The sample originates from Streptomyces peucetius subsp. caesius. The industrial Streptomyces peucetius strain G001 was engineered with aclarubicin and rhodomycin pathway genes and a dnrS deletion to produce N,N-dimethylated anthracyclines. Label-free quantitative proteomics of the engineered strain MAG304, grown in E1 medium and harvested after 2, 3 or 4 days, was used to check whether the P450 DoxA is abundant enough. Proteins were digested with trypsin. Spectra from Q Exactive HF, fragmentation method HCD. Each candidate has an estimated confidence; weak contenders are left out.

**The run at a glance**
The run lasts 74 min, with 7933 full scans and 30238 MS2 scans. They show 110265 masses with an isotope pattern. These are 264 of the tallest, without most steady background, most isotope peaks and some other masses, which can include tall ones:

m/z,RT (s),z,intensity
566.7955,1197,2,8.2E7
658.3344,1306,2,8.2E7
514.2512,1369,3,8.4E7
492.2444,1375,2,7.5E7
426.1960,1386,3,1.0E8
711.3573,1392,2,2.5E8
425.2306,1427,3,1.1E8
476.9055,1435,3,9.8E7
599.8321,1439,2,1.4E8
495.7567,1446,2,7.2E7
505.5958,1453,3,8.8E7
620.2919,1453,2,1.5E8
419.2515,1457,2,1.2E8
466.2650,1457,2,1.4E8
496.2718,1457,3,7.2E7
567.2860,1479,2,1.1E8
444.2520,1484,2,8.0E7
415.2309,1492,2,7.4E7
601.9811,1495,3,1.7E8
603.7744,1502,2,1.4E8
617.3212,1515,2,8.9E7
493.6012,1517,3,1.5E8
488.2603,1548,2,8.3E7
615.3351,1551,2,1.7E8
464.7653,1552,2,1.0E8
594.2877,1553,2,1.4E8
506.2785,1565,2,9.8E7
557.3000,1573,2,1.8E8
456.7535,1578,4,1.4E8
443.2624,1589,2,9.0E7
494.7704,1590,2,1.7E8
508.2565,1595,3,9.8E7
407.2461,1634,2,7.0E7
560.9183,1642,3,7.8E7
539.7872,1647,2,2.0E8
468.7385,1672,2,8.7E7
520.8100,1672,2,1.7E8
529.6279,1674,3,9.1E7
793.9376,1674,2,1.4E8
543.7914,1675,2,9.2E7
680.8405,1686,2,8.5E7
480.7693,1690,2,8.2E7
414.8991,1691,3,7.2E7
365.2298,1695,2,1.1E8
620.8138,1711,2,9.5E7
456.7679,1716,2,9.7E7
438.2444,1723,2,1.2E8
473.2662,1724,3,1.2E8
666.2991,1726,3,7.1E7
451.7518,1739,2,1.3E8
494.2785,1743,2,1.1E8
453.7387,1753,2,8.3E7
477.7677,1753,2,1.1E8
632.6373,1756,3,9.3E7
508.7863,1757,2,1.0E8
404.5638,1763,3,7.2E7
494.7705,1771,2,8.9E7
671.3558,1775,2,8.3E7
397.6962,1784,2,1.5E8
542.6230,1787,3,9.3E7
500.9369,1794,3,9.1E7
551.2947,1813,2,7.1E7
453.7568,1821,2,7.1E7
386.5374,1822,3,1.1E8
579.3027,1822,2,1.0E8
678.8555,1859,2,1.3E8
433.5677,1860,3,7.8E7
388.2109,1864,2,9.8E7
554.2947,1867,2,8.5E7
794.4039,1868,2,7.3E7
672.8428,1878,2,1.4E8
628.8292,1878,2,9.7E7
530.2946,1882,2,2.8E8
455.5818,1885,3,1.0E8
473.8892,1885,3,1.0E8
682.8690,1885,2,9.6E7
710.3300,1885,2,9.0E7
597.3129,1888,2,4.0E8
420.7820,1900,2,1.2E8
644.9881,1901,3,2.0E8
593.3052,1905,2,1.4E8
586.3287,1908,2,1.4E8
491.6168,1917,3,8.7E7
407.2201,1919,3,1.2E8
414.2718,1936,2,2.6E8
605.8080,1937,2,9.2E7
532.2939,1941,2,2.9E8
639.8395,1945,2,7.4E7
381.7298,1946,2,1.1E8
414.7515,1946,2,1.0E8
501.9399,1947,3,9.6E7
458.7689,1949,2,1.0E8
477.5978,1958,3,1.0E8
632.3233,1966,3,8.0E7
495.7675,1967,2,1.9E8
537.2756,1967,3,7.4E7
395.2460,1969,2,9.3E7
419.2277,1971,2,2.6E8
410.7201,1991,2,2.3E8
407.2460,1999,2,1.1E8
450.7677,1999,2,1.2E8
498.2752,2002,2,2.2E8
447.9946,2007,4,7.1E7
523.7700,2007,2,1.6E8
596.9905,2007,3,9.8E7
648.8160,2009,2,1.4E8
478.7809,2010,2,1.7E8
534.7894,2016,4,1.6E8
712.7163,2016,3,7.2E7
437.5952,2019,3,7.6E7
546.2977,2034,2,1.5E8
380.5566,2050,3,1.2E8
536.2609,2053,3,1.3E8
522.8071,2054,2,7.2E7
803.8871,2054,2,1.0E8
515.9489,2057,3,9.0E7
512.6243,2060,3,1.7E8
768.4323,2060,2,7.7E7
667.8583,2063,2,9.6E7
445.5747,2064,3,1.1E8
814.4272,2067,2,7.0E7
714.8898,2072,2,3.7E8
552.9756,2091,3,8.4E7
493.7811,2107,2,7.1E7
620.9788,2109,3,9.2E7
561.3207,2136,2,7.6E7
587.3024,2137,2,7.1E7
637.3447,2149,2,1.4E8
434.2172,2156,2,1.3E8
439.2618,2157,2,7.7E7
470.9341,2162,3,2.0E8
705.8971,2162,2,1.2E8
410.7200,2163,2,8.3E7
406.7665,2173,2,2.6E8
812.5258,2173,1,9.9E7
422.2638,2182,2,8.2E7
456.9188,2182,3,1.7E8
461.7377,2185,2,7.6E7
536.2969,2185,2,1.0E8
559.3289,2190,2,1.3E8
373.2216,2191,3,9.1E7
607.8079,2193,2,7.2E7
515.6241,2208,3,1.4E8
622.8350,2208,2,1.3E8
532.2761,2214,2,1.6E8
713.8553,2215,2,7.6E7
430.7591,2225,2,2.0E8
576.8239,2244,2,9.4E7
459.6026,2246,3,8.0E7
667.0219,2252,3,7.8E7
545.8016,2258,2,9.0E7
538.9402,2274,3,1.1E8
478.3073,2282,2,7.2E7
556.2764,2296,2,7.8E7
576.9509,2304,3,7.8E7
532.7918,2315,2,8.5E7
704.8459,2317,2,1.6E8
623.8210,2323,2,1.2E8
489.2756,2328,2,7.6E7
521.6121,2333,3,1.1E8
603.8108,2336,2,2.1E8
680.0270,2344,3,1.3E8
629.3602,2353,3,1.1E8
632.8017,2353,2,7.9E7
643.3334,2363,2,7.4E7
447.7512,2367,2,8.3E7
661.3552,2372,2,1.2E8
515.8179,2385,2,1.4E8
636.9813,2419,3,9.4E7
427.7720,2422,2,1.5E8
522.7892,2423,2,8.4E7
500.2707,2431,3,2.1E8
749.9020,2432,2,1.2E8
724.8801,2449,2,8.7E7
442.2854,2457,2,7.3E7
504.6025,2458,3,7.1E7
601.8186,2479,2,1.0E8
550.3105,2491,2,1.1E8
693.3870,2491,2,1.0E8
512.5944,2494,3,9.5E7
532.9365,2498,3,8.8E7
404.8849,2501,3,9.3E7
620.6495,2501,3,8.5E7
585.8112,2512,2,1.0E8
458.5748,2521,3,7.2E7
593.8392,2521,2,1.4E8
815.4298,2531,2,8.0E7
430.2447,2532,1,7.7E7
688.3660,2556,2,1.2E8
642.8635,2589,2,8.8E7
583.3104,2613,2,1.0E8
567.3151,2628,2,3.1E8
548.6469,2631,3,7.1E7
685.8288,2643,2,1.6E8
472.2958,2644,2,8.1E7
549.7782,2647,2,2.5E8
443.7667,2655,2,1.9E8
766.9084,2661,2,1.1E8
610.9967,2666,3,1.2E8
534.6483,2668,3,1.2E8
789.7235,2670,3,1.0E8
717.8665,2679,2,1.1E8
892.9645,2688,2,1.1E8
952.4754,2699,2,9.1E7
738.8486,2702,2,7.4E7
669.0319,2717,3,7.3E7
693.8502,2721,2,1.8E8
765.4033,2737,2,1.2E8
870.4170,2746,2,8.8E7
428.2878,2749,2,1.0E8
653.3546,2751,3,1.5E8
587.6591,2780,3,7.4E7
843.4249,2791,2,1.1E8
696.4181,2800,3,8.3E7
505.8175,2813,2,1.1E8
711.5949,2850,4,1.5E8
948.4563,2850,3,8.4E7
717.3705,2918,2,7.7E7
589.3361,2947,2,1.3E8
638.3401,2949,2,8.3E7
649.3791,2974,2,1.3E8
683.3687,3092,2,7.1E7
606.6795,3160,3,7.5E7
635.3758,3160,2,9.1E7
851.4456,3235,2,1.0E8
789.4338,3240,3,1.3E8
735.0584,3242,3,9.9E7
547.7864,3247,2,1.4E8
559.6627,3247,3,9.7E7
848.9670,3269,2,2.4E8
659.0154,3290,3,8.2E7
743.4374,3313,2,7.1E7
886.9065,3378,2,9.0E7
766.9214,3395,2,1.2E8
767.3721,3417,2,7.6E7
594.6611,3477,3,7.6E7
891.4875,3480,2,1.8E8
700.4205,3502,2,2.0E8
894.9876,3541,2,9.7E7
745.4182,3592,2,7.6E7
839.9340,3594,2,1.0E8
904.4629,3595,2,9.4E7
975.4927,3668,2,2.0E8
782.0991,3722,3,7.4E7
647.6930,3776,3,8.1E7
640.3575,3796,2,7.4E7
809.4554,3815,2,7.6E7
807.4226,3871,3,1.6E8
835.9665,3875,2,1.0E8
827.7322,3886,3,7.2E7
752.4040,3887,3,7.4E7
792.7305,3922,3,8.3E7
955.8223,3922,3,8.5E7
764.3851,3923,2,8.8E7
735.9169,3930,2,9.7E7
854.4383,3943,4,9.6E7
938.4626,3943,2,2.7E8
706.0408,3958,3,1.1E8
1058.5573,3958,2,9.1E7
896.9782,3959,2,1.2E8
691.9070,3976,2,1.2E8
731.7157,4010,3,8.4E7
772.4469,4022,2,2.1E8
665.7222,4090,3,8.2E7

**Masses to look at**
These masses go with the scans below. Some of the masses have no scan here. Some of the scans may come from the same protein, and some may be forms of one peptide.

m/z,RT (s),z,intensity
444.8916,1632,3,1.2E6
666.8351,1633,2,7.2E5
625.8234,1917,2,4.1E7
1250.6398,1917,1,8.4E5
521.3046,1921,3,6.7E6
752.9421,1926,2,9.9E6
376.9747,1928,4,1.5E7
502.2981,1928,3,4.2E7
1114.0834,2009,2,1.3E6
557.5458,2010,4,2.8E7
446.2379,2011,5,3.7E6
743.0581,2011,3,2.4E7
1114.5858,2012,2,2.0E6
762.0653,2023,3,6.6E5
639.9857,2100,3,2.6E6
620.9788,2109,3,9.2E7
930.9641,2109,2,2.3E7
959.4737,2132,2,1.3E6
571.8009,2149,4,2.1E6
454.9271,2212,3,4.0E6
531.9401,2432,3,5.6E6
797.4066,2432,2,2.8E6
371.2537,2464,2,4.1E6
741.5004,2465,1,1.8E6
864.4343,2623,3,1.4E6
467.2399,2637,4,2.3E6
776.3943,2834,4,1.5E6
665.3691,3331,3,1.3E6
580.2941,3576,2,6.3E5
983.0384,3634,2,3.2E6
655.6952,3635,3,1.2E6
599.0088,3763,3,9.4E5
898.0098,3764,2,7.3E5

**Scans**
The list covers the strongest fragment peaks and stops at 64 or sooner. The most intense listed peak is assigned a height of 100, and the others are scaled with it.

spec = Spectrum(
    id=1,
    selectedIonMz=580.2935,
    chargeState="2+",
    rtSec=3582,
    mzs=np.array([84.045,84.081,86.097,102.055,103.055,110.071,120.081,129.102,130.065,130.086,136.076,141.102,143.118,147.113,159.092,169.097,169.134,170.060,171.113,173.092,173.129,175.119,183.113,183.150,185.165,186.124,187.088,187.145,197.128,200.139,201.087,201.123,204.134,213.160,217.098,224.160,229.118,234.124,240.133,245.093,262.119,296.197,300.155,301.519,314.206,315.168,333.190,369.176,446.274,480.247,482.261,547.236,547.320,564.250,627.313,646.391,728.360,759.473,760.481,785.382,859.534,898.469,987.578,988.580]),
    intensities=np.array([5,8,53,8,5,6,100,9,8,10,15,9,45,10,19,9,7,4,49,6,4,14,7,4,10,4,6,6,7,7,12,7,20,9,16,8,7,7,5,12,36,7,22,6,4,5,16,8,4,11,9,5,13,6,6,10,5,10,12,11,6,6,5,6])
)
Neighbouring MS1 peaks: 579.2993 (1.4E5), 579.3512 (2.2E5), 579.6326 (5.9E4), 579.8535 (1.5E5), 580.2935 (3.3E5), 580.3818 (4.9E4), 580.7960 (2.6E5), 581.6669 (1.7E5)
Best candidate: FNLGTFFE[Carbamidomethyl]K
Match probability: 0.55
Runners-up: FNLGTFFEK[Carbamidomethyl] (confidence 0.15)
Labelled peaks, assuming the first: imm K-17 84.08, imm L/I 86.10, imm F 120.08, y1-18 129.10, y1-17 130.09, y1 147.11, a2 234.12, b2-17 245.09, b2 262.12, y2-18 315.17, y3 480.25, y4 627.31, y5 728.36, y6 785.38, y7 898.47

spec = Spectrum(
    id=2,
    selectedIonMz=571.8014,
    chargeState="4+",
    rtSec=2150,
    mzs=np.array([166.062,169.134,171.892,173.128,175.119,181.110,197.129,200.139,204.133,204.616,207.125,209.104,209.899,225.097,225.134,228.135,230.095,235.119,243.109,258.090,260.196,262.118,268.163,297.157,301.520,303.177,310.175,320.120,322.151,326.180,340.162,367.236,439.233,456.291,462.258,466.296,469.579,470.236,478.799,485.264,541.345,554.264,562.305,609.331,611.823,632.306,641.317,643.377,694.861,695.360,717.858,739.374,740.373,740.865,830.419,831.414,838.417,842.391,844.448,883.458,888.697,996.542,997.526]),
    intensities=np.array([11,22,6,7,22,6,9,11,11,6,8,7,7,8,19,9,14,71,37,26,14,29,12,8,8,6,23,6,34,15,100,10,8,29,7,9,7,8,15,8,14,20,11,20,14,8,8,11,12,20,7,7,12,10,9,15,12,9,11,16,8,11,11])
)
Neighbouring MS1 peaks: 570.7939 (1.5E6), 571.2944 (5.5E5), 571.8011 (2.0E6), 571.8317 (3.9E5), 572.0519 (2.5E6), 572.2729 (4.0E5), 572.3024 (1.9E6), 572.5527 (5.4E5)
Best candidate: [Carbamidomethyl]-IGSVAHAALHHAPC[Carbamidomethyl]PVAVVPHS
Match probability: 0.30
Labelled peaks: a2 200.14, y2-18 225.10, b2 228.14, y2 243.11, PVA internal 268.16, b3-18 297.16, y3-18 322.15, y3 340.16, PVAV internal 367.24, y4 439.23, b5 485.26, y6 609.33, b12(2+) 611.82, b14(2+) 740.37, b16(2+) 838.42, b10-18 996.54

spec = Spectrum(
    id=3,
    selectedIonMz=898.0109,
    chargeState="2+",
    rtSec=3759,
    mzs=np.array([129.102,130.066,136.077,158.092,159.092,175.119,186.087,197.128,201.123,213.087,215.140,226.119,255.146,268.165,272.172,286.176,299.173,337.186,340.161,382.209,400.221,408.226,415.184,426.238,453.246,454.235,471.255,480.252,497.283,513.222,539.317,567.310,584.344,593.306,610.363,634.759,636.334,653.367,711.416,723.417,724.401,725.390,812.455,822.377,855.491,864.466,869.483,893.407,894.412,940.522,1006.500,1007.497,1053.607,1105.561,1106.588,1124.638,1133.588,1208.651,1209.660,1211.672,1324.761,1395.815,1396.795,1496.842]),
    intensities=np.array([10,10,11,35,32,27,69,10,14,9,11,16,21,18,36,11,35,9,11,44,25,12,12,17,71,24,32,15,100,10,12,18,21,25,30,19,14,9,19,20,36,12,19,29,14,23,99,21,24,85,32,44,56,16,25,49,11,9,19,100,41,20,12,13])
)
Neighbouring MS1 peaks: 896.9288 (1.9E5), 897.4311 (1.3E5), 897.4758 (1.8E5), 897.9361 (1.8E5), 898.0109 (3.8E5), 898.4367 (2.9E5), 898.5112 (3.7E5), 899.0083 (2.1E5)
Best candidate: [Carbamidomethyl]-GALTALSALAGTTLPQPR
Match probability: 0.65
Labelled peaks: a2 158.09, y1 175.12, b2 186.09, LT-18 internal 197.13, LS internal 201.12, LT internal 215.14, PQ internal 226.12, y2-17 255.15, ALT-18 internal 268.17, y2 272.17, ALT internal 286.18, b3 299.17, b4-18 382.21, b4 400.22, b5-18 453.25, b5 471.26, y4-17 480.25, y4 497.28, b6 584.34, y5 610.36, b7-18 653.37, y6 711.42, b8-18 724.40, y7 812.46, b9 855.49, y8 869.48, y9 940.52, y10 1053.61, y11 1124.64, y12 1211.67, y13 1324.76, y14 1395.82, y15 1496.84

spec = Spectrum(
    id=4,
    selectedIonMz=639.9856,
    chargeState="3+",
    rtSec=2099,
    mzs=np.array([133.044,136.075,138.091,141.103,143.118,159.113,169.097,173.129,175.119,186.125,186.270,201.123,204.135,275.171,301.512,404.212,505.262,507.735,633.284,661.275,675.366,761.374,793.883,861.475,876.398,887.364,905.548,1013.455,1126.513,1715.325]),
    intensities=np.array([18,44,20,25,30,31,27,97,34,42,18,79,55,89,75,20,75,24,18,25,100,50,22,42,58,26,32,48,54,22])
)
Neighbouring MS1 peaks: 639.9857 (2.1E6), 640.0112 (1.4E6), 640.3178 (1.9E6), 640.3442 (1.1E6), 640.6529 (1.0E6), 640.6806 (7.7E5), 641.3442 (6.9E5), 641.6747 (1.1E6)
Best candidate: unassigned

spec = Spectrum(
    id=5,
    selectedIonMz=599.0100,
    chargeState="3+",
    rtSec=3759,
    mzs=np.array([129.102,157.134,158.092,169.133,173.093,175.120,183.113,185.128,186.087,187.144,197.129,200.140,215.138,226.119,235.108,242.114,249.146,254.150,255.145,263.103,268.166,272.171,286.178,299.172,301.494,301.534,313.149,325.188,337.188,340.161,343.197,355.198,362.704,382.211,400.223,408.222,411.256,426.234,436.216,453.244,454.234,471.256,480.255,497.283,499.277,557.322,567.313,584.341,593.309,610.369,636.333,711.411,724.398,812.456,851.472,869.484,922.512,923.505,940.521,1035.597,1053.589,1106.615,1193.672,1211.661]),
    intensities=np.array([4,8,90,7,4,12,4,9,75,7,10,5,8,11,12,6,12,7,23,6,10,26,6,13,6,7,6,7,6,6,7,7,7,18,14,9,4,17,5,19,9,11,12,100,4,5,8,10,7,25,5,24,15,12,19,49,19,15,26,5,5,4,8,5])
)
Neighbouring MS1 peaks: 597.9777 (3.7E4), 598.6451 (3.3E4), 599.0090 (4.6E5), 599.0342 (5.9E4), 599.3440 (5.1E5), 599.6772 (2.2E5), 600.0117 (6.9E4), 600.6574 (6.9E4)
Best candidate: [Carbamidomethyl]-GALTALSALAGTTLPQPR
Match probability: 0.70
Labelled peaks: AL-28 internal 157.13, a2 158.09, TA internal 173.09, y1 175.12, AL internal 185.13, b2 186.09, LT-28 internal 187.14, LT-18 internal 197.13, LT internal 215.14, PQ internal 226.12, y4(2+) 249.15, y2-17 255.15, ALT-18 internal 268.17, y2 272.17, ALT internal 286.18, b3 299.17, ALSA internal 343.20, b4-18 382.21, b4 400.22, y8-18(2+) 426.23, b5-18 453.24, b5 471.26, y4-17 480.26, y4 497.28, b6 584.34, y5 610.37, y6 711.41, b8-18 724.40, y7 812.46, y8-18 851.47, y8 869.48, y9-18 922.51, y9-17 923.51, y9 940.52, y10-18 1035.60, y10 1053.59, y11-18 1106.62, y12-18 1193.67, y12 1211.66

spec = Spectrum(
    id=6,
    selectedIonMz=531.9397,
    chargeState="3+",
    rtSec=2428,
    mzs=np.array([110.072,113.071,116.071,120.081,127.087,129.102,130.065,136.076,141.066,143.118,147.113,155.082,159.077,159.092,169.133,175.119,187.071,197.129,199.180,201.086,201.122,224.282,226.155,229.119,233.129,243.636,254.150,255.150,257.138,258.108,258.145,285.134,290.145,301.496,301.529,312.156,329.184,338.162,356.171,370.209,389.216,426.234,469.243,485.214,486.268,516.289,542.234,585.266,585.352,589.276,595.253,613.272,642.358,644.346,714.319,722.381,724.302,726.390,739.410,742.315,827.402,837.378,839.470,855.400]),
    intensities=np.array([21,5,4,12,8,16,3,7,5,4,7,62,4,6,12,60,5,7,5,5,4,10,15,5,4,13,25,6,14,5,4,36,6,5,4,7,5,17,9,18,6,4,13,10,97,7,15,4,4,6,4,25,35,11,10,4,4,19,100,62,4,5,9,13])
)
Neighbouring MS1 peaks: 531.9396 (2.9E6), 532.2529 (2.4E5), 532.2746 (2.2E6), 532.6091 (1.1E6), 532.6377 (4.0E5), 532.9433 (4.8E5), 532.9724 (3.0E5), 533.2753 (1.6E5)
Best candidate: HFAEGAELPGVPVDR
Match probability: 0.99
Labelled peaks: imm H 110.07, imm F 120.08, PG-28 internal 127.09, PG internal 155.08, EG-28 internal 159.08, VP-28 internal 169.13, y1 175.12, EG internal 187.07, VP internal 197.13, AE internal 201.09, y4(2+) 243.64, PGV internal 254.15, a2 257.14, AEG internal 258.11, b2 285.13, y2 290.15, PVD internal 312.16, b3-18 338.16, b3 356.17, y7(2+) 370.21, y3 389.22, y4-17 469.24, b4 485.21, y4 486.27, b5 542.23, b6 613.27, y6 642.36, a7 714.32, y7-17 722.38, b7-18 724.30, y7 739.41, b7 742.32, a8 827.40, b8 855.40

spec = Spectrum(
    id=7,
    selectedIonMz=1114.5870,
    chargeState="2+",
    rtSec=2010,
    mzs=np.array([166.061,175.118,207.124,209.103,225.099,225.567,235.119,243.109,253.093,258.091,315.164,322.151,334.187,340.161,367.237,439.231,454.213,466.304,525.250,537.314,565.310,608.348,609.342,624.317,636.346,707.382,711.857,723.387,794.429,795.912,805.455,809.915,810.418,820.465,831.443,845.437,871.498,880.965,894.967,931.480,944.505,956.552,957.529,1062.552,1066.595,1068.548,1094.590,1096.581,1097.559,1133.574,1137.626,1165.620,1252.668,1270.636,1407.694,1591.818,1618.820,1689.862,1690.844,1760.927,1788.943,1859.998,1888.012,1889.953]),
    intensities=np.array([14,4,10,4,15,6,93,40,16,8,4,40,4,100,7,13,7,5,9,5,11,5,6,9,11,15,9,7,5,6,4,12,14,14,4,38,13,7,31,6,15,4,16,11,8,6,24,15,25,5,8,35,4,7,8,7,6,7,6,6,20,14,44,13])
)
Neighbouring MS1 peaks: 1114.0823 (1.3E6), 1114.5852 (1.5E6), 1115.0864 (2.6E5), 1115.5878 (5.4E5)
Best candidate: IGSVAHAALHHAPC[Carbamidomethyl]PVAVVPHS with an M+1 precursor
Match probability: 0.99
Labelled peaks: PH-28 internal 207.12, AH internal 209.10, y2-18 225.10, PH internal 235.12, y2 243.11, PC[Carbamidomethyl] internal 258.09, GSVA internal 315.16, y3-18 322.15, VPH internal 334.19, y3 340.16, PVAV internal 367.24, y4 439.23, PC[Carbamidomethyl]PV internal 454.21, PVAVV internal 466.30, PC[Carbamidomethyl]PVA internal 525.25, a6 537.31, b6 565.31, a7 608.35, y6 609.34, PC[Carbamidomethyl]PVAV internal 624.32, b7 636.35, b8 707.38, b14(2+) 711.86, y8 805.46, b16(2+) 809.92, b16(2+) 13C 810.42, b9 820.47, b17(2+) 845.44, b18(2+) 894.97, b19(2+) 944.51, b10 957.53, y10 1062.55, a11 1066.60, b11 1094.59, y11 1133.57, a12 1137.63, b12 1165.62, y12 1270.64, y13 1407.69, y15 1591.82, b16 1618.82, b17 1689.86, a18 1760.93, b18 1788.94, a19 1860.00, b19 1888.01

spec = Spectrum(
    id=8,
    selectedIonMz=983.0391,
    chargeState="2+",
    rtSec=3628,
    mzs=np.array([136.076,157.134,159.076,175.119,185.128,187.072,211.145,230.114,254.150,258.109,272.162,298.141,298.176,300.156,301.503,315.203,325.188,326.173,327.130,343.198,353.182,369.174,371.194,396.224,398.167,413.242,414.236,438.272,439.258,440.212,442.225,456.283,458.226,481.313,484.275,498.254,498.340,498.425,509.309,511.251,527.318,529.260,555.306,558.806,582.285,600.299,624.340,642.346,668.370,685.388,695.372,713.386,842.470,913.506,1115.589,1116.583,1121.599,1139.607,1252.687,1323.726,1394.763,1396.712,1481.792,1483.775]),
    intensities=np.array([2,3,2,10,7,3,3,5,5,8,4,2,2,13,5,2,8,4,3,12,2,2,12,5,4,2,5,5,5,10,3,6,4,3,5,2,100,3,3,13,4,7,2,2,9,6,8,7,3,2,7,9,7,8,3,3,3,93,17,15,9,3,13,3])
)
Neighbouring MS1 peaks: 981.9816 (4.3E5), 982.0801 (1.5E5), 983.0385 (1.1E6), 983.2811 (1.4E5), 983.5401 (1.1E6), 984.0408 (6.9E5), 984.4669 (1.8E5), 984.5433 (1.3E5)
Best candidate: LADALSAALPEAGTADPLLR
Match probability: 0.99
Labelled peaks: a2 157.13, SA internal 159.08, y1 175.12, b2 185.13, AD internal 187.07, LP internal 211.15, SAA internal 230.11, ADA internal 258.11, a3 272.16, PEA internal 298.14, b3 300.16, DPL internal 326.17, a4 343.20, b4-18 353.18, b4 371.19, DPLL internal 439.26, a5 456.28, y4-17 481.31, b5 484.28, y4 498.34, b7-18 624.34, b7 642.35, a8 685.39, b8-18 695.37, b8 713.39, y8 842.47, y9 913.51, y11-18 1121.60, y11 1139.61, y12 1252.69, y13 1323.73, y14 1394.76, y15 1481.79

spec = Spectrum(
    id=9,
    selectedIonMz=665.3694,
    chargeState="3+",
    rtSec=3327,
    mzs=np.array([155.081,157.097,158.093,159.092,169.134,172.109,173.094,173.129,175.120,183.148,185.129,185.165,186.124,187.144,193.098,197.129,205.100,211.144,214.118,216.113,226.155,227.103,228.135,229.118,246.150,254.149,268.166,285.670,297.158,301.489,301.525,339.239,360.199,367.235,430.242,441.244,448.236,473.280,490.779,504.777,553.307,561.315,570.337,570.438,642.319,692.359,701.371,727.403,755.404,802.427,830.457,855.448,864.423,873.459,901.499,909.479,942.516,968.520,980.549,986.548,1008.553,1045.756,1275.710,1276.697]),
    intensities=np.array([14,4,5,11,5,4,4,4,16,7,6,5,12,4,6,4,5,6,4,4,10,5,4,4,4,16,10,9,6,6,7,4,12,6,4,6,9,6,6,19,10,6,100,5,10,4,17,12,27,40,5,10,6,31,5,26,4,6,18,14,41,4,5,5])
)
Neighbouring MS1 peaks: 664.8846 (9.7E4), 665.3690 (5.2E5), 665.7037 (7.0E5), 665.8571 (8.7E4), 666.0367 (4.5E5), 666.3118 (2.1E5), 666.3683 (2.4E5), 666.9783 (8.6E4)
Best candidate: LDREQLPGVLATMPLGGAR
Match probability: 0.99
Labelled peaks: PG internal 155.08, GV internal 157.10, y1-17 158.09, AT internal 173.09, y1 175.12, LP-28 internal 183.15, LA internal 185.13, LP internal 211.14, LGG internal 228.14, b2 229.12, PGV internal 254.15, LPG internal 268.17, y6(2+) 285.67, y4 360.20, LPGV internal 367.24, y5 473.28, b9(2+) 504.78, y6-17 553.31, b10(2+) 561.32, y6 570.34, b5 642.32, y7 701.37, b6 755.40, y8 802.43, y9-18 855.45, y9 873.46, b18-18(2+) 901.50, b8 909.48, y10-18 968.52, a9 980.55, y10 986.55, b9 1008.55, b12-18 1275.71, b12-17 1276.70

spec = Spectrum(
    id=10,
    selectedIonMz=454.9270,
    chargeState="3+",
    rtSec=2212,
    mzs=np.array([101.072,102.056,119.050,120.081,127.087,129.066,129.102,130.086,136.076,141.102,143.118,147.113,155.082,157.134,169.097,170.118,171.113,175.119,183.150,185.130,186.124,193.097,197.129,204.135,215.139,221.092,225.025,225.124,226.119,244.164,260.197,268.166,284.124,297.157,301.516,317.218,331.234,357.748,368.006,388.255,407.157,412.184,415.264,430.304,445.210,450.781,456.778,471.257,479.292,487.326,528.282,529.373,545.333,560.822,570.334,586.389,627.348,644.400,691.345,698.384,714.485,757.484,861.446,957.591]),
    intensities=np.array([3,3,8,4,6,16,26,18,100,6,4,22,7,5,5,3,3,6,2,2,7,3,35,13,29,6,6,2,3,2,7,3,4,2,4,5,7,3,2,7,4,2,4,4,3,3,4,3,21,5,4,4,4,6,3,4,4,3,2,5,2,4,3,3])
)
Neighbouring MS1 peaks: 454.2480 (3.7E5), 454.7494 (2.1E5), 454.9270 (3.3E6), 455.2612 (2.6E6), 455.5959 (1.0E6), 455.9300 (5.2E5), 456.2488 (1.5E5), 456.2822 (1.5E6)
Best candidate: EIYGADK[Carbamidomethyl]VVALK
Match probability: 0.75
Labelled peaks: GA-28 internal 101.07, a1 102.06, GA internal 129.07, y1-18 129.10, y1-17 130.09, imm Y 136.08, VA-28 internal 143.12, y1 147.11, AL-28 internal 157.13, VA internal 171.11, AL internal 185.13, YG-28 internal 193.10, a2 215.14, YG internal 221.09, b2-18 225.12, y2 260.20, y3 331.23, y6(2+) 357.75, YGAD internal 407.16, y7(2+) 415.26, y4 430.30, b4-18 445.21, y8(2+) 450.78, ADK[Carbamidomethyl]V internal 471.26, y9(2+) 479.29, y5 529.37, y10(2+) 560.82, y6 714.49

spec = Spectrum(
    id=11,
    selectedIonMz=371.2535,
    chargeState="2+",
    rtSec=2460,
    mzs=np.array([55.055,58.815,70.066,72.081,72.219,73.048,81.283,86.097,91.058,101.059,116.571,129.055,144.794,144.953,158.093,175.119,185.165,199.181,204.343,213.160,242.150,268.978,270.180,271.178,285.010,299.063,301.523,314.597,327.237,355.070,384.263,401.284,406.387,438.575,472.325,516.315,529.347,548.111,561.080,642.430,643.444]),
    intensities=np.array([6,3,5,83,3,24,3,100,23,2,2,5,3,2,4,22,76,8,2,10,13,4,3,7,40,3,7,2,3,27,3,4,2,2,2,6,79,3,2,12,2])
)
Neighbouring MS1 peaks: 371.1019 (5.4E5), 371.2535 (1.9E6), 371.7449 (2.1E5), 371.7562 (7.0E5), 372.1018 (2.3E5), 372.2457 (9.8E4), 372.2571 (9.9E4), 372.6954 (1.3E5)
Best candidate: VLGALLR
Match probability: 0.98
Labelled peaks: imm V 72.08, imm L/I 86.10, y1-17 158.09, y1 175.12, a2 185.17, b2 213.16, LGA internal 242.15, b3 270.18, y2-17 271.18, y3-17 384.26, y3 401.28, y4 472.33, y5 529.35, y6 642.43

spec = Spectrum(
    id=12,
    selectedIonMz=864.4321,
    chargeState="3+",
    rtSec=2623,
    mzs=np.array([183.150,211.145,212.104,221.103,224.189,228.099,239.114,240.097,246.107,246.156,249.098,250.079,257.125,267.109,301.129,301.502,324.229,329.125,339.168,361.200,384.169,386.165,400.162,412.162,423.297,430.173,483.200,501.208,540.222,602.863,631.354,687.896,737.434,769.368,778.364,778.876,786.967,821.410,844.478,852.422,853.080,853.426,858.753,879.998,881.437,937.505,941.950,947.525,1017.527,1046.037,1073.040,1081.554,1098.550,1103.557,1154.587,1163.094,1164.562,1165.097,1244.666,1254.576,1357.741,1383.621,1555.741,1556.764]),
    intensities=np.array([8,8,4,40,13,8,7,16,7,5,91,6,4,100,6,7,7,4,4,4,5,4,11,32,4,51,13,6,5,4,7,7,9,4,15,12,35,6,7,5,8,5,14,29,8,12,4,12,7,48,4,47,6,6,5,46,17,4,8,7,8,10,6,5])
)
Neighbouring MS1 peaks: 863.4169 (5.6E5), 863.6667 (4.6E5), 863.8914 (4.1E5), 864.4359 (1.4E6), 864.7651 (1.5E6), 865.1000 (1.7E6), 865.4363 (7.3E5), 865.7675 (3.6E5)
Best candidate: EHYAGC[Carbamidomethyl]DADVVIGTRPGLTAYVAR
Match probability: 0.99
Labelled peaks: a2 239.11, y2 246.16, b2-18 249.10, b2 267.11, HY internal 301.13, b3-18 412.16, b3 430.17, b4-18 483.20, b4 501.21, b5-18 540.22, y12(2+) 631.35, y13(2+) 687.90, y14(2+) 737.43, y15(2+) 786.97, y23(3+) 821.41, y16(2+) 844.48, precursor-17(3+) 858.75, y17(2+) 880.00, y18(2+) 937.51, y9 947.53, y19(2+) 1017.53, y20(2+) 1046.04, y21-17(2+) 1073.04, y21(2+) 1081.55, y22(2+) 1163.09, b22-18(2+) 1164.56, y12-17 1244.67

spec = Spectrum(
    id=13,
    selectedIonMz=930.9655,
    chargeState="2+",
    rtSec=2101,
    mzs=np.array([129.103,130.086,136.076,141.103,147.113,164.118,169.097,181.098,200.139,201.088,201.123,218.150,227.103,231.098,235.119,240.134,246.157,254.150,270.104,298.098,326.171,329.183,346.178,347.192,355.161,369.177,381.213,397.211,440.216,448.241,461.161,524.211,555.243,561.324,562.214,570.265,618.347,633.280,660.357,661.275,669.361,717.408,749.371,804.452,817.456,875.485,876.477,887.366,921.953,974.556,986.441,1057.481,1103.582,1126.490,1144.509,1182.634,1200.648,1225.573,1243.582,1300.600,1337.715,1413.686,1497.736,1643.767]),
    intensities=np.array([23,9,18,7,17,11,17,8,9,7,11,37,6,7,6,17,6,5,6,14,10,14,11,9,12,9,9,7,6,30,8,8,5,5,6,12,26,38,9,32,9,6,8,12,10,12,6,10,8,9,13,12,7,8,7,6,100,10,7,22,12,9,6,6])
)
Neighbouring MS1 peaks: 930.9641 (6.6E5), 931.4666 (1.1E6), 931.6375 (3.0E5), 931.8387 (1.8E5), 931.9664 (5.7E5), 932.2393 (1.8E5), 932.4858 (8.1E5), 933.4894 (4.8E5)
Best candidate: VTYC[Carbamidomethyl]HPEVASVGITEAK
Match probability: 0.99
Labelled peaks: y1-18 129.10, y1-17 130.09, imm Y 136.08, y1 147.11, y2-18 200.14, EA internal 201.09, b2 201.12, y2 218.15, PE internal 227.10, TE internal 231.10, HP internal 235.12, C[Carbamidomethyl]H-28 internal 270.10, C[Carbamidomethyl]H internal 298.10, PEV internal 326.17, y3-18 329.18, b3-18 346.18, y3 347.19, PEVA internal 397.21, y4 448.24, YC[Carbamidomethyl]H internal 461.16, b4 524.21, y5 561.32, y6 618.35, a5 633.28, y13-18(2+) 660.36, b5 661.28, y13(2+) 669.36, y7 717.41, y14(2+) 749.37, y8 804.45, y9 875.49, b7 887.37, precursor-18(2+) 921.95, y10 974.56, b8 986.44, b9 1057.48, y11 1103.58, b10-18 1126.49, b10 1144.51, y12-18 1182.63, y12 1200.65, b11-18 1225.57, b11 1243.58, b12 1300.60, y13 1337.72, b13 1413.69, y14 1497.74, b15 1643.77

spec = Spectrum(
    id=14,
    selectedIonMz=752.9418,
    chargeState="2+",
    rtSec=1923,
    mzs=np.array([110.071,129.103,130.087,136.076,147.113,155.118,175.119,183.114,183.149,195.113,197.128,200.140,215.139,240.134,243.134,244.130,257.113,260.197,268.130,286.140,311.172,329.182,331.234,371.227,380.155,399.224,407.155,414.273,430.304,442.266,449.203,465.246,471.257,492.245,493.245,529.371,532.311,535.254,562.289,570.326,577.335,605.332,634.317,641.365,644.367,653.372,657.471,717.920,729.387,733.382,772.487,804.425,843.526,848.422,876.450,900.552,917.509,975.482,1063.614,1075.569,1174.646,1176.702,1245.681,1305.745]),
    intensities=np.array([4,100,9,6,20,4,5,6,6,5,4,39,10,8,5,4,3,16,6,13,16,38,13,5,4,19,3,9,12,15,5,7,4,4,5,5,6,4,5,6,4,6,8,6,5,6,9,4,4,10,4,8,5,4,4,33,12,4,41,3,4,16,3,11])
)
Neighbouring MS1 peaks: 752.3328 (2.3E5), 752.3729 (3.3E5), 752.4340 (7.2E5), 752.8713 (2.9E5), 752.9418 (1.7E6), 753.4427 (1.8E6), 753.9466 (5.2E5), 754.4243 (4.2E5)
Best candidate: AKEIYGADKVVALK
Match probability: 0.99
Labelled peaks: y1-18 129.10, y1-17 130.09, imm Y 136.08, y1 147.11, b2-17 183.11, b2 200.14, EI-28 internal 215.14, EI internal 243.13, DK internal 244.13, y2 260.20, b3-18 311.17, b3 329.18, y3 331.23, KEI internal 371.23, YGAD internal 407.16, a4 414.27, y4 430.30, b4 442.27, y5 529.37, y10(2+) 532.31, a5 577.34, b5 605.33, y12-18(2+) 644.37, y12(2+) 653.37, y6 657.47, b7 733.38, y7 772.49, y8 843.53, b8 848.42, y9 900.55, y10 1063.61, b10 1075.57, b11 1174.65, y11 1176.70, b12 1245.68, y12 1305.75

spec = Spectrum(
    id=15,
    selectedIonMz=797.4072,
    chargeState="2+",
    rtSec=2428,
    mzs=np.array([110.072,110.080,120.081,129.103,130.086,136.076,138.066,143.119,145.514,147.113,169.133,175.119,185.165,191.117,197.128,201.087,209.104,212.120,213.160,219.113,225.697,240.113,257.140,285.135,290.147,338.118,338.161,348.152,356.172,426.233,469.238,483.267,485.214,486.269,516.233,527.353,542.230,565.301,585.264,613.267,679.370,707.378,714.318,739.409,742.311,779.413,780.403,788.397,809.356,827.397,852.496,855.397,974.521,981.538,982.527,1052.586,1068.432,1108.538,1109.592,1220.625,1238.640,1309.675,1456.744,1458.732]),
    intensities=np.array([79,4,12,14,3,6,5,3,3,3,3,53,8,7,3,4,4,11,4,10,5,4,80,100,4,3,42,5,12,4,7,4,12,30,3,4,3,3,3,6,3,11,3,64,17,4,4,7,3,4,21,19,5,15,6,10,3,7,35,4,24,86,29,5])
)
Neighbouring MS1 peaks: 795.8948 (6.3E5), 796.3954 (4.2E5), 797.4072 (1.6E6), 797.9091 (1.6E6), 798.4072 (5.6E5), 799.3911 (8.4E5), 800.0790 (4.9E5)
The same neutral mass as scan 6, in a different charge state and at about the same time. Shared peaks include that scan's b5, b6, b7, b8, y1, y2, y4 and y7.
Best candidate: HFAEGAELPGVPVDR
Match probability: 0.99
Labelled peaks: imm H 110.07, imm F 120.08, VP-28 internal 169.13, y1 175.12, FA-28 internal 191.12, VP internal 197.13, AE internal 201.09, FA internal 219.11, a2 257.14, b2 285.14, y2 290.15, b3-18 338.16, b3 356.17, y4-17 469.24, b4 485.21, y4 486.27, b5 542.23, PGVPVD internal 565.30, b6 613.27, a7 714.32, y7 739.41, b7 742.31, precursor-18(2+) 788.40, y8 852.50, b8 855.40, y9 981.54, y10 1052.59, b11 1108.54, y11 1109.59, y12-18 1220.63, y12 1238.64, y13 1309.68, y14 1456.74

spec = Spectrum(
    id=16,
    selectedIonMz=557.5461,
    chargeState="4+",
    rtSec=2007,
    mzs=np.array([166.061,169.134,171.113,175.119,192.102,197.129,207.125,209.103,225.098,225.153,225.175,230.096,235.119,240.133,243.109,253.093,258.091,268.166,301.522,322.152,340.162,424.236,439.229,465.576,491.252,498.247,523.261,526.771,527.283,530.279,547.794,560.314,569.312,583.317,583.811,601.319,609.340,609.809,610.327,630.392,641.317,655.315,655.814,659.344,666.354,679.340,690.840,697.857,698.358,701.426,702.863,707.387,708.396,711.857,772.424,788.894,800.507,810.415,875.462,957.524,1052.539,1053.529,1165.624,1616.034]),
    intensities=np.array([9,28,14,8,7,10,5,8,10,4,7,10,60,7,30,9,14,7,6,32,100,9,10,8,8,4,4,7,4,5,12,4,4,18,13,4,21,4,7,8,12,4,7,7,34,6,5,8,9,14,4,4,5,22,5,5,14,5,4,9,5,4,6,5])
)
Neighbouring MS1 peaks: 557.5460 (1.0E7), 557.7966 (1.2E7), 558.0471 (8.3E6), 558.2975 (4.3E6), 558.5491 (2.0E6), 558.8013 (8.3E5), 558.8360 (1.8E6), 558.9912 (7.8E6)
Best candidate: IGSVAHAALHHAPC[Carbamidomethyl]PVAVVPHS
Match probability: 0.99
Labelled peaks: PV-28 internal 169.13, b2 171.11, PV internal 197.13, PH-28 internal 207.13, AH internal 209.10, y2-18 225.10, PC[Carbamidomethyl]-28 internal 230.10, PH internal 235.12, b3-18 240.13, y2 243.11, PC[Carbamidomethyl] internal 258.09, PVA internal 268.17, y3-18 322.15, y3 340.16, y4 439.23, b11(2+) 547.79, b12(2+) 583.32, y6 609.34, b14-18(2+) 702.86, b8 707.39, y7 708.40, b14(2+) 711.86, b10 957.52, b21-18(2+) 1052.54, b12 1165.62

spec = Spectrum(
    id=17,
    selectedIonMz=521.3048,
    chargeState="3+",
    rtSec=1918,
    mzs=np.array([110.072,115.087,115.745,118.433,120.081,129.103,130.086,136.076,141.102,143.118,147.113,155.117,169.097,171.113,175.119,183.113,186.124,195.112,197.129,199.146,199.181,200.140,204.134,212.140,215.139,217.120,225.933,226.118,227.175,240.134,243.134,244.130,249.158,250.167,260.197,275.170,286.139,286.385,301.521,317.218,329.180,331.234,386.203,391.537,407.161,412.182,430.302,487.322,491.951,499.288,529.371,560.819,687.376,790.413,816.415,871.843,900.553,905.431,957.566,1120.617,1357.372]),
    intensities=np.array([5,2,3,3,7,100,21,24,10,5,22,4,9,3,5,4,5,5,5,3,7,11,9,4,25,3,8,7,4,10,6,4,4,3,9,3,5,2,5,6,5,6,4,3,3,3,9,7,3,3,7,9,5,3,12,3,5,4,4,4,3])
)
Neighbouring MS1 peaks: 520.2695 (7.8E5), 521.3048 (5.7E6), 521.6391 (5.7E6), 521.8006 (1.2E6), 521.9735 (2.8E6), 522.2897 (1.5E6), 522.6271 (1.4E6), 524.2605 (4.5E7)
Best candidate: AKEIYGAD[Carbamidomethyl]KVVALK
Match probability: 0.25
Runners-up: [Carbamidomethyl]-AKEIYGADKVVALK (confidence 0.15); AKEIYGADK[Carbamidomethyl]VVALK (confidence 0.15); AKE[Carbamidomethyl]IYGADKVVALK (confidence 0.10)
Labelled peaks, assuming the first: y1-18 129.10, y1-17 130.09, imm Y 136.08, y1 147.11, b2-17 183.11, b2 200.14, y2 260.20, b3 329.18, y3 331.23, y4 430.30, D[Carbamidomethyl]KVV internal 499.29, y5 529.37, y10(2+) 560.82, y8 900.55, b8 905.43, y9 957.57, y10 1120.62

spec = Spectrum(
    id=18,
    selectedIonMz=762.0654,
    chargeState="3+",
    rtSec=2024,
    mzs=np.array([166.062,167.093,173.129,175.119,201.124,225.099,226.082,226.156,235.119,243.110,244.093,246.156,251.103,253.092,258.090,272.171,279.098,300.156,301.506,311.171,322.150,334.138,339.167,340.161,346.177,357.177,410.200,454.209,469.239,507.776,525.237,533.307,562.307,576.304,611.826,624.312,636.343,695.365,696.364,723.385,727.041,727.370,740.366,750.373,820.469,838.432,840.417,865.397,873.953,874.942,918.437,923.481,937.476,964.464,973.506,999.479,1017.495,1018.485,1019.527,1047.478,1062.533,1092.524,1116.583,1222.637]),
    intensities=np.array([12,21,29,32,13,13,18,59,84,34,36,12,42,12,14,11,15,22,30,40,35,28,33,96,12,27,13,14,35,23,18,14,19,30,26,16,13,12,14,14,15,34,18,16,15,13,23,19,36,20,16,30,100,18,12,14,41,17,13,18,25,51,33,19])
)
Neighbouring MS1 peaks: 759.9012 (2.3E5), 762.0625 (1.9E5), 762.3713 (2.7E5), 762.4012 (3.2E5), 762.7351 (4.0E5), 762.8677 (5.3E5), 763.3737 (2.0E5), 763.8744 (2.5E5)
Relative to scan 16, the neutral mass is about 57.02 Da heavier. Shared peaks include that scan's y2 and y3. Moved by the same mass, divided by the ion's charge: that scan's b11(2+) to 576.30, b12 to 1222.64, b12(2+) to 611.83, b14(2+) to 740.37.
Best candidate: IGSVAHAALH[Carbamidomethyl]HAPC[Carbamidomethyl]PVAVVPHS
Match probability: 0.75
Runners-up: IGSVAHAALHH[Carbamidomethyl]APC[Carbamidomethyl]PVAVVPHS (confidence 0.15)
Labelled peaks, assuming the first: y2-18 225.10, y2 243.11, y3-18 322.15, y3 340.16, PC[Carbamidomethyl]PV internal 454.21, b10(2+) 507.78, b11(2+) 576.30, b12(2+) 611.83, b7 636.34, b14(2+) 740.37, b9 820.47, b16(2+) 838.43, b17(2+) 873.95, b18(2+) 923.48, y10 1062.53, b12 1222.64

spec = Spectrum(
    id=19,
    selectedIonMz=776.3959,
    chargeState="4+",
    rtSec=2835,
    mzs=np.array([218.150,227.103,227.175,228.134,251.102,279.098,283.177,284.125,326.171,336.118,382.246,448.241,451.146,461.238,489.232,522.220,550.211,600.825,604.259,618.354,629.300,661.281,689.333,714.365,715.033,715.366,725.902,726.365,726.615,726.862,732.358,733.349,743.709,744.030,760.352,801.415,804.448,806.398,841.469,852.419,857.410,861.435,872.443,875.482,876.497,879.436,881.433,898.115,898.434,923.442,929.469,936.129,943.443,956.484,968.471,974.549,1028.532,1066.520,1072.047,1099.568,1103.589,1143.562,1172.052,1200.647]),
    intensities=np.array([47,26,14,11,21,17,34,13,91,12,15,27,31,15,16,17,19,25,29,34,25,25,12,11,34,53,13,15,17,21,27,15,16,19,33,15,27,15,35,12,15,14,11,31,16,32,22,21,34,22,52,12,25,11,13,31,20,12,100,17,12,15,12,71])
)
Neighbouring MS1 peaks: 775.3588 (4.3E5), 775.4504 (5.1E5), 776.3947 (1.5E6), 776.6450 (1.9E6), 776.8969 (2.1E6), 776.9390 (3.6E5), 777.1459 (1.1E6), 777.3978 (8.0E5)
Best candidate: TVPIDYDGVPK[Carbamidomethyl]VTYC[Carbamidomethyl]HPEVASVGITEAK
Match probability: 0.30
Runners-up: TVPIDYDGVPKVTYC[Carbamidomethyl]H[Carbamidomethyl]PEVASVGITEAK (confidence 0.05)
Labelled peaks, assuming the first: y2 218.15, PID internal 326.17, YDG internal 336.12, VPK[Carbamidomethyl] internal 382.25, y4 448.24, DYDG internal 451.15, PIDY internal 489.23, y12(2+) 600.83, PIDYD internal 604.26, y6 618.35, PIDYDG internal 661.28, y19(3+) 715.03, y19(3+) 13C 715.37, y26(4+) 726.37, y26(4+) 13C 726.62, y26(4+) 13C2 726.86, y8 804.45, y9 875.48, y16(2+) 881.43, y24(3+) 898.12, b16-17(2+) 943.44, y10 974.55, y19(2+) 1072.05, y11 1103.59, y12 1200.65

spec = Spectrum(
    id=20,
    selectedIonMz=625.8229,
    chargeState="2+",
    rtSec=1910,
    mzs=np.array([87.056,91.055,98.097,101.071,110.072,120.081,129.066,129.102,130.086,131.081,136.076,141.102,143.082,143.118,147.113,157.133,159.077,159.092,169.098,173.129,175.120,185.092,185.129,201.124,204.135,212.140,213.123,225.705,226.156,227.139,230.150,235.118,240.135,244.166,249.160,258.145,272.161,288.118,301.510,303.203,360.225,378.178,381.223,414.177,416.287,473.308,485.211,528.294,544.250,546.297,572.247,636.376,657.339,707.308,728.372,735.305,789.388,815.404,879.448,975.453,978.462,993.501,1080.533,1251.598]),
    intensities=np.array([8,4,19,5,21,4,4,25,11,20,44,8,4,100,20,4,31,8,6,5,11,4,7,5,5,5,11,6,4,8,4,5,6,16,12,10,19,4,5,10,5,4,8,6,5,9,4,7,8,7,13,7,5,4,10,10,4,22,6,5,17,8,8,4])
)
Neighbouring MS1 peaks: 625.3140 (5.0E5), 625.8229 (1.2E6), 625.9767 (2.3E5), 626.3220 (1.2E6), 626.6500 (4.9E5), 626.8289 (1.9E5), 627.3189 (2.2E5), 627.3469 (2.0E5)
Best candidate: SALYSAEFHPK with an M+1 precursor
Match probability: 0.90
Labelled peaks: imm H 110.07, imm F 120.08, y1-18 129.10, y1-17 130.09, a2 131.08, imm Y 136.08, y1 147.11, b2 159.08, y2-18 226.16, y2-17 227.14, y2 244.17, b3 272.16, SAE internal 288.12, y3 381.22, EFH internal 414.18, AEFH internal 485.21, y4 528.29, y5 657.34, y6 728.37, y7 815.40, y8 978.46

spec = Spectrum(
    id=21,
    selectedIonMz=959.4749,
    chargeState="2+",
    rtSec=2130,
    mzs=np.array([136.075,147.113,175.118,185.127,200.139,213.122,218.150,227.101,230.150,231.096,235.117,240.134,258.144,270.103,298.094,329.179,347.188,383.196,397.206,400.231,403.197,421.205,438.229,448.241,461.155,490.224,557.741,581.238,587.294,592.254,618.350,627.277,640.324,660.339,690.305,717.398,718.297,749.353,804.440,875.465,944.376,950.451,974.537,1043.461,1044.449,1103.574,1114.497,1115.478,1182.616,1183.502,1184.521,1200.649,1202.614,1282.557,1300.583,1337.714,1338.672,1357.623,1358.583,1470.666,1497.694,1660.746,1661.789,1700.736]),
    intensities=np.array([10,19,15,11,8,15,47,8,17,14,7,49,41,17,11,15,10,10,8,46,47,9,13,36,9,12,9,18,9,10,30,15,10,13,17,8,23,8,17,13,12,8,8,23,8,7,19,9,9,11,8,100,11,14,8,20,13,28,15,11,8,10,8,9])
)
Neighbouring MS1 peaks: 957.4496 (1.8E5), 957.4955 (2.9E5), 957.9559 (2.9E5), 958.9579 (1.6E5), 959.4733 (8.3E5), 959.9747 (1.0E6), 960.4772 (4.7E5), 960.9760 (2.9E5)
Against scan 13, the neutral mass is about 57.02 Da heavier. The peaks in common include that scan's y3, y4, y6, y8, y10, y11, y12 and y13. Moved by the same mass: scan 13's b2 to 258.14, b4 to 581.24, b5 to 718.30, b7 to 944.38, b8 to 1043.46.
Best candidate: [Carbamidomethyl]-VTYC[Carbamidomethyl]HPEVASVGITEAK
Match probability: 0.70
Labelled peaks: imm Y 136.08, y1 147.11, y2-18 200.14, y2 218.15, PE internal 227.10, a2 230.15, TE internal 231.10, HP internal 235.12, b2-18 240.13, b2 258.14, C[Carbamidomethyl]H-28 internal 270.10, C[Carbamidomethyl]H internal 298.09, y3-18 329.18, y3 347.19, PEVA internal 397.21, b3-18 403.20, b3 421.21, y4 448.24, b4 581.24, b10-18(2+) 592.25, y6 618.35, y13-18(2+) 660.34, a5 690.31, b5 718.30, y8 804.44, b7 944.38, precursor-18(2+) 950.45, y10 974.54, b8 1043.46, y11 1103.57, b9 1114.50, y12-18 1182.62, b10-18 1183.50, y12 1200.65, b11 1300.58, y13 1337.71, b12 1357.62

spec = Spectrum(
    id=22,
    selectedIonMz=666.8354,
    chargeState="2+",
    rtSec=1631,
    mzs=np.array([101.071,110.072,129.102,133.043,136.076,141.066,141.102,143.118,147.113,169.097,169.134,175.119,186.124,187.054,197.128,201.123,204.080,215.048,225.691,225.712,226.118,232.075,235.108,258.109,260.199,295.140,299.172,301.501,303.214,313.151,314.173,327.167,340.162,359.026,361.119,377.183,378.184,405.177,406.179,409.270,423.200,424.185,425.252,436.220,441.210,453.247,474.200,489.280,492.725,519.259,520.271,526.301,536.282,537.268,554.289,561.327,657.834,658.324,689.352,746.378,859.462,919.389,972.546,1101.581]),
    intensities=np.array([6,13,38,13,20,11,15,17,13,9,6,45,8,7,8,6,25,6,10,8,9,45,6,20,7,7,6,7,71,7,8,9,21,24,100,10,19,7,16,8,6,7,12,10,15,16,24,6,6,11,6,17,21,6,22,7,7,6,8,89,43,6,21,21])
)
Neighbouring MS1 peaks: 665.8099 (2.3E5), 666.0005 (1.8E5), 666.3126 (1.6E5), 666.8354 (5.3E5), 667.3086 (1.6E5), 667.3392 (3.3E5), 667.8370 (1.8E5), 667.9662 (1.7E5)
Best candidate: C[Carbamidomethyl]AELLGAEADKR
Match probability: 0.99
Labelled peaks: a1 133.04, y1 175.12, a2 204.08, b2 232.08, GAE internal 258.11, y2 303.21, AEL internal 314.17, b3 361.12, b4 474.20, y4 489.28, precursor-18(2+) 657.83, precursor-17(2+) 658.32, y6 689.35, y7 746.38, y8 859.46, y9 972.55, y10 1101.58

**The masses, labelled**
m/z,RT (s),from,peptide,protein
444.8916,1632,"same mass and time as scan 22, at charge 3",C[Carbamidomethyl]AELLGAEADKR,-
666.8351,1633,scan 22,C[Carbamidomethyl]AELLGAEADKR,-
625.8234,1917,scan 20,SALYSAEFHPK with an M+1 precursor,-
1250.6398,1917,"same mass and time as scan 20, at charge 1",SALYSAEFHPK with an M+1 precursor,-
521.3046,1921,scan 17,AKEIYGAD[Carbamidomethyl]KVVALK (only a guess),"lpdA, if the peptide is right"
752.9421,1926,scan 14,AKEIYGADKVVALK,lpdA
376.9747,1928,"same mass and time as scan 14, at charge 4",AKEIYGADKVVALK,lpdA
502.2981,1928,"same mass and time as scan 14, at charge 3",AKEIYGADKVVALK,lpdA
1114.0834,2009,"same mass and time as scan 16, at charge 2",IGSVAHAALHHAPC[Carbamidomethyl]PVAVVPHS,-
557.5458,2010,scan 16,IGSVAHAALHHAPC[Carbamidomethyl]PVAVVPHS,-
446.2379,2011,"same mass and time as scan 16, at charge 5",IGSVAHAALHHAPC[Carbamidomethyl]PVAVVPHS,-
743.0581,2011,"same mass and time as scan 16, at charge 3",IGSVAHAALHHAPC[Carbamidomethyl]PVAVVPHS,-
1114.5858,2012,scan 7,IGSVAHAALHHAPC[Carbamidomethyl]PVAVVPHS with an M+1 precursor,-
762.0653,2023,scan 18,IGSVAHAALH[Carbamidomethyl]HAPC[Carbamidomethyl]PVAVVPHS (site uncertain),-
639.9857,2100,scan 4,unknown,-
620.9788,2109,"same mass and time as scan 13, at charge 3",VTYC[Carbamidomethyl]HPEVASVGITEAK,lpdA
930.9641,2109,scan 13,VTYC[Carbamidomethyl]HPEVASVGITEAK,lpdA
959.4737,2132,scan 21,[Carbamidomethyl]-VTYC[Carbamidomethyl]HPEVASVGITEAK (uncertain),"lpdA, if the peptide is right"
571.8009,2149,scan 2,[Carbamidomethyl]-IGSVAHAALHHAPC[Carbamidomethyl]PVAVVPHS (only a guess),-
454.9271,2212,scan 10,EIYGADK[Carbamidomethyl]VVALK (uncertain),"lpdA, if the peptide is right"
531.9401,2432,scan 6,HFAEGAELPGVPVDR,-
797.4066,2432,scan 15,HFAEGAELPGVPVDR,-
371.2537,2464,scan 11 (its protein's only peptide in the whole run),VLGALLR,methionine--tRNA ligase (A0ABY6IED5) (rests on one peptide)
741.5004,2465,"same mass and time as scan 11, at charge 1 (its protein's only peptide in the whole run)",VLGALLR,methionine--tRNA ligase (A0ABY6IED5) (rests on one peptide)
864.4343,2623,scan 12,EHYAGC[Carbamidomethyl]DADVVIGTRPGLTAYVAR,-
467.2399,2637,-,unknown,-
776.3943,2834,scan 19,TVPIDYDGVPK[Carbamidomethyl]VTYC[Carbamidomethyl]HPEVASVGITEAK (only a guess),"lpdA, if the peptide is right"
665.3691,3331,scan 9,LDREQLPGVLATMPLGGAR,-
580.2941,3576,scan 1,FNLGTFFE[Carbamidomethyl]K (uncertain),"lpdA, if the peptide is right"
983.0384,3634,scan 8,LADALSAALPEAGTADPLLR,-
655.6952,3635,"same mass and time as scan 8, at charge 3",LADALSAALPEAGTADPLLR,-
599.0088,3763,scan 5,[Carbamidomethyl]-GALTALSALAGTTLPQPR (uncertain),-
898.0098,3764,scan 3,[Carbamidomethyl]-GALTALSALAGTTLPQPR (uncertain),-

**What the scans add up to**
- Scans 13 and 14: 2 peptides of Dihydrolipoyl dehydrogenase (lpdA, A0ABY6I409). These scans cover residues 344-374 of its 462 residues. Scans 1, 10, 17, 19 and 21 may belong here too.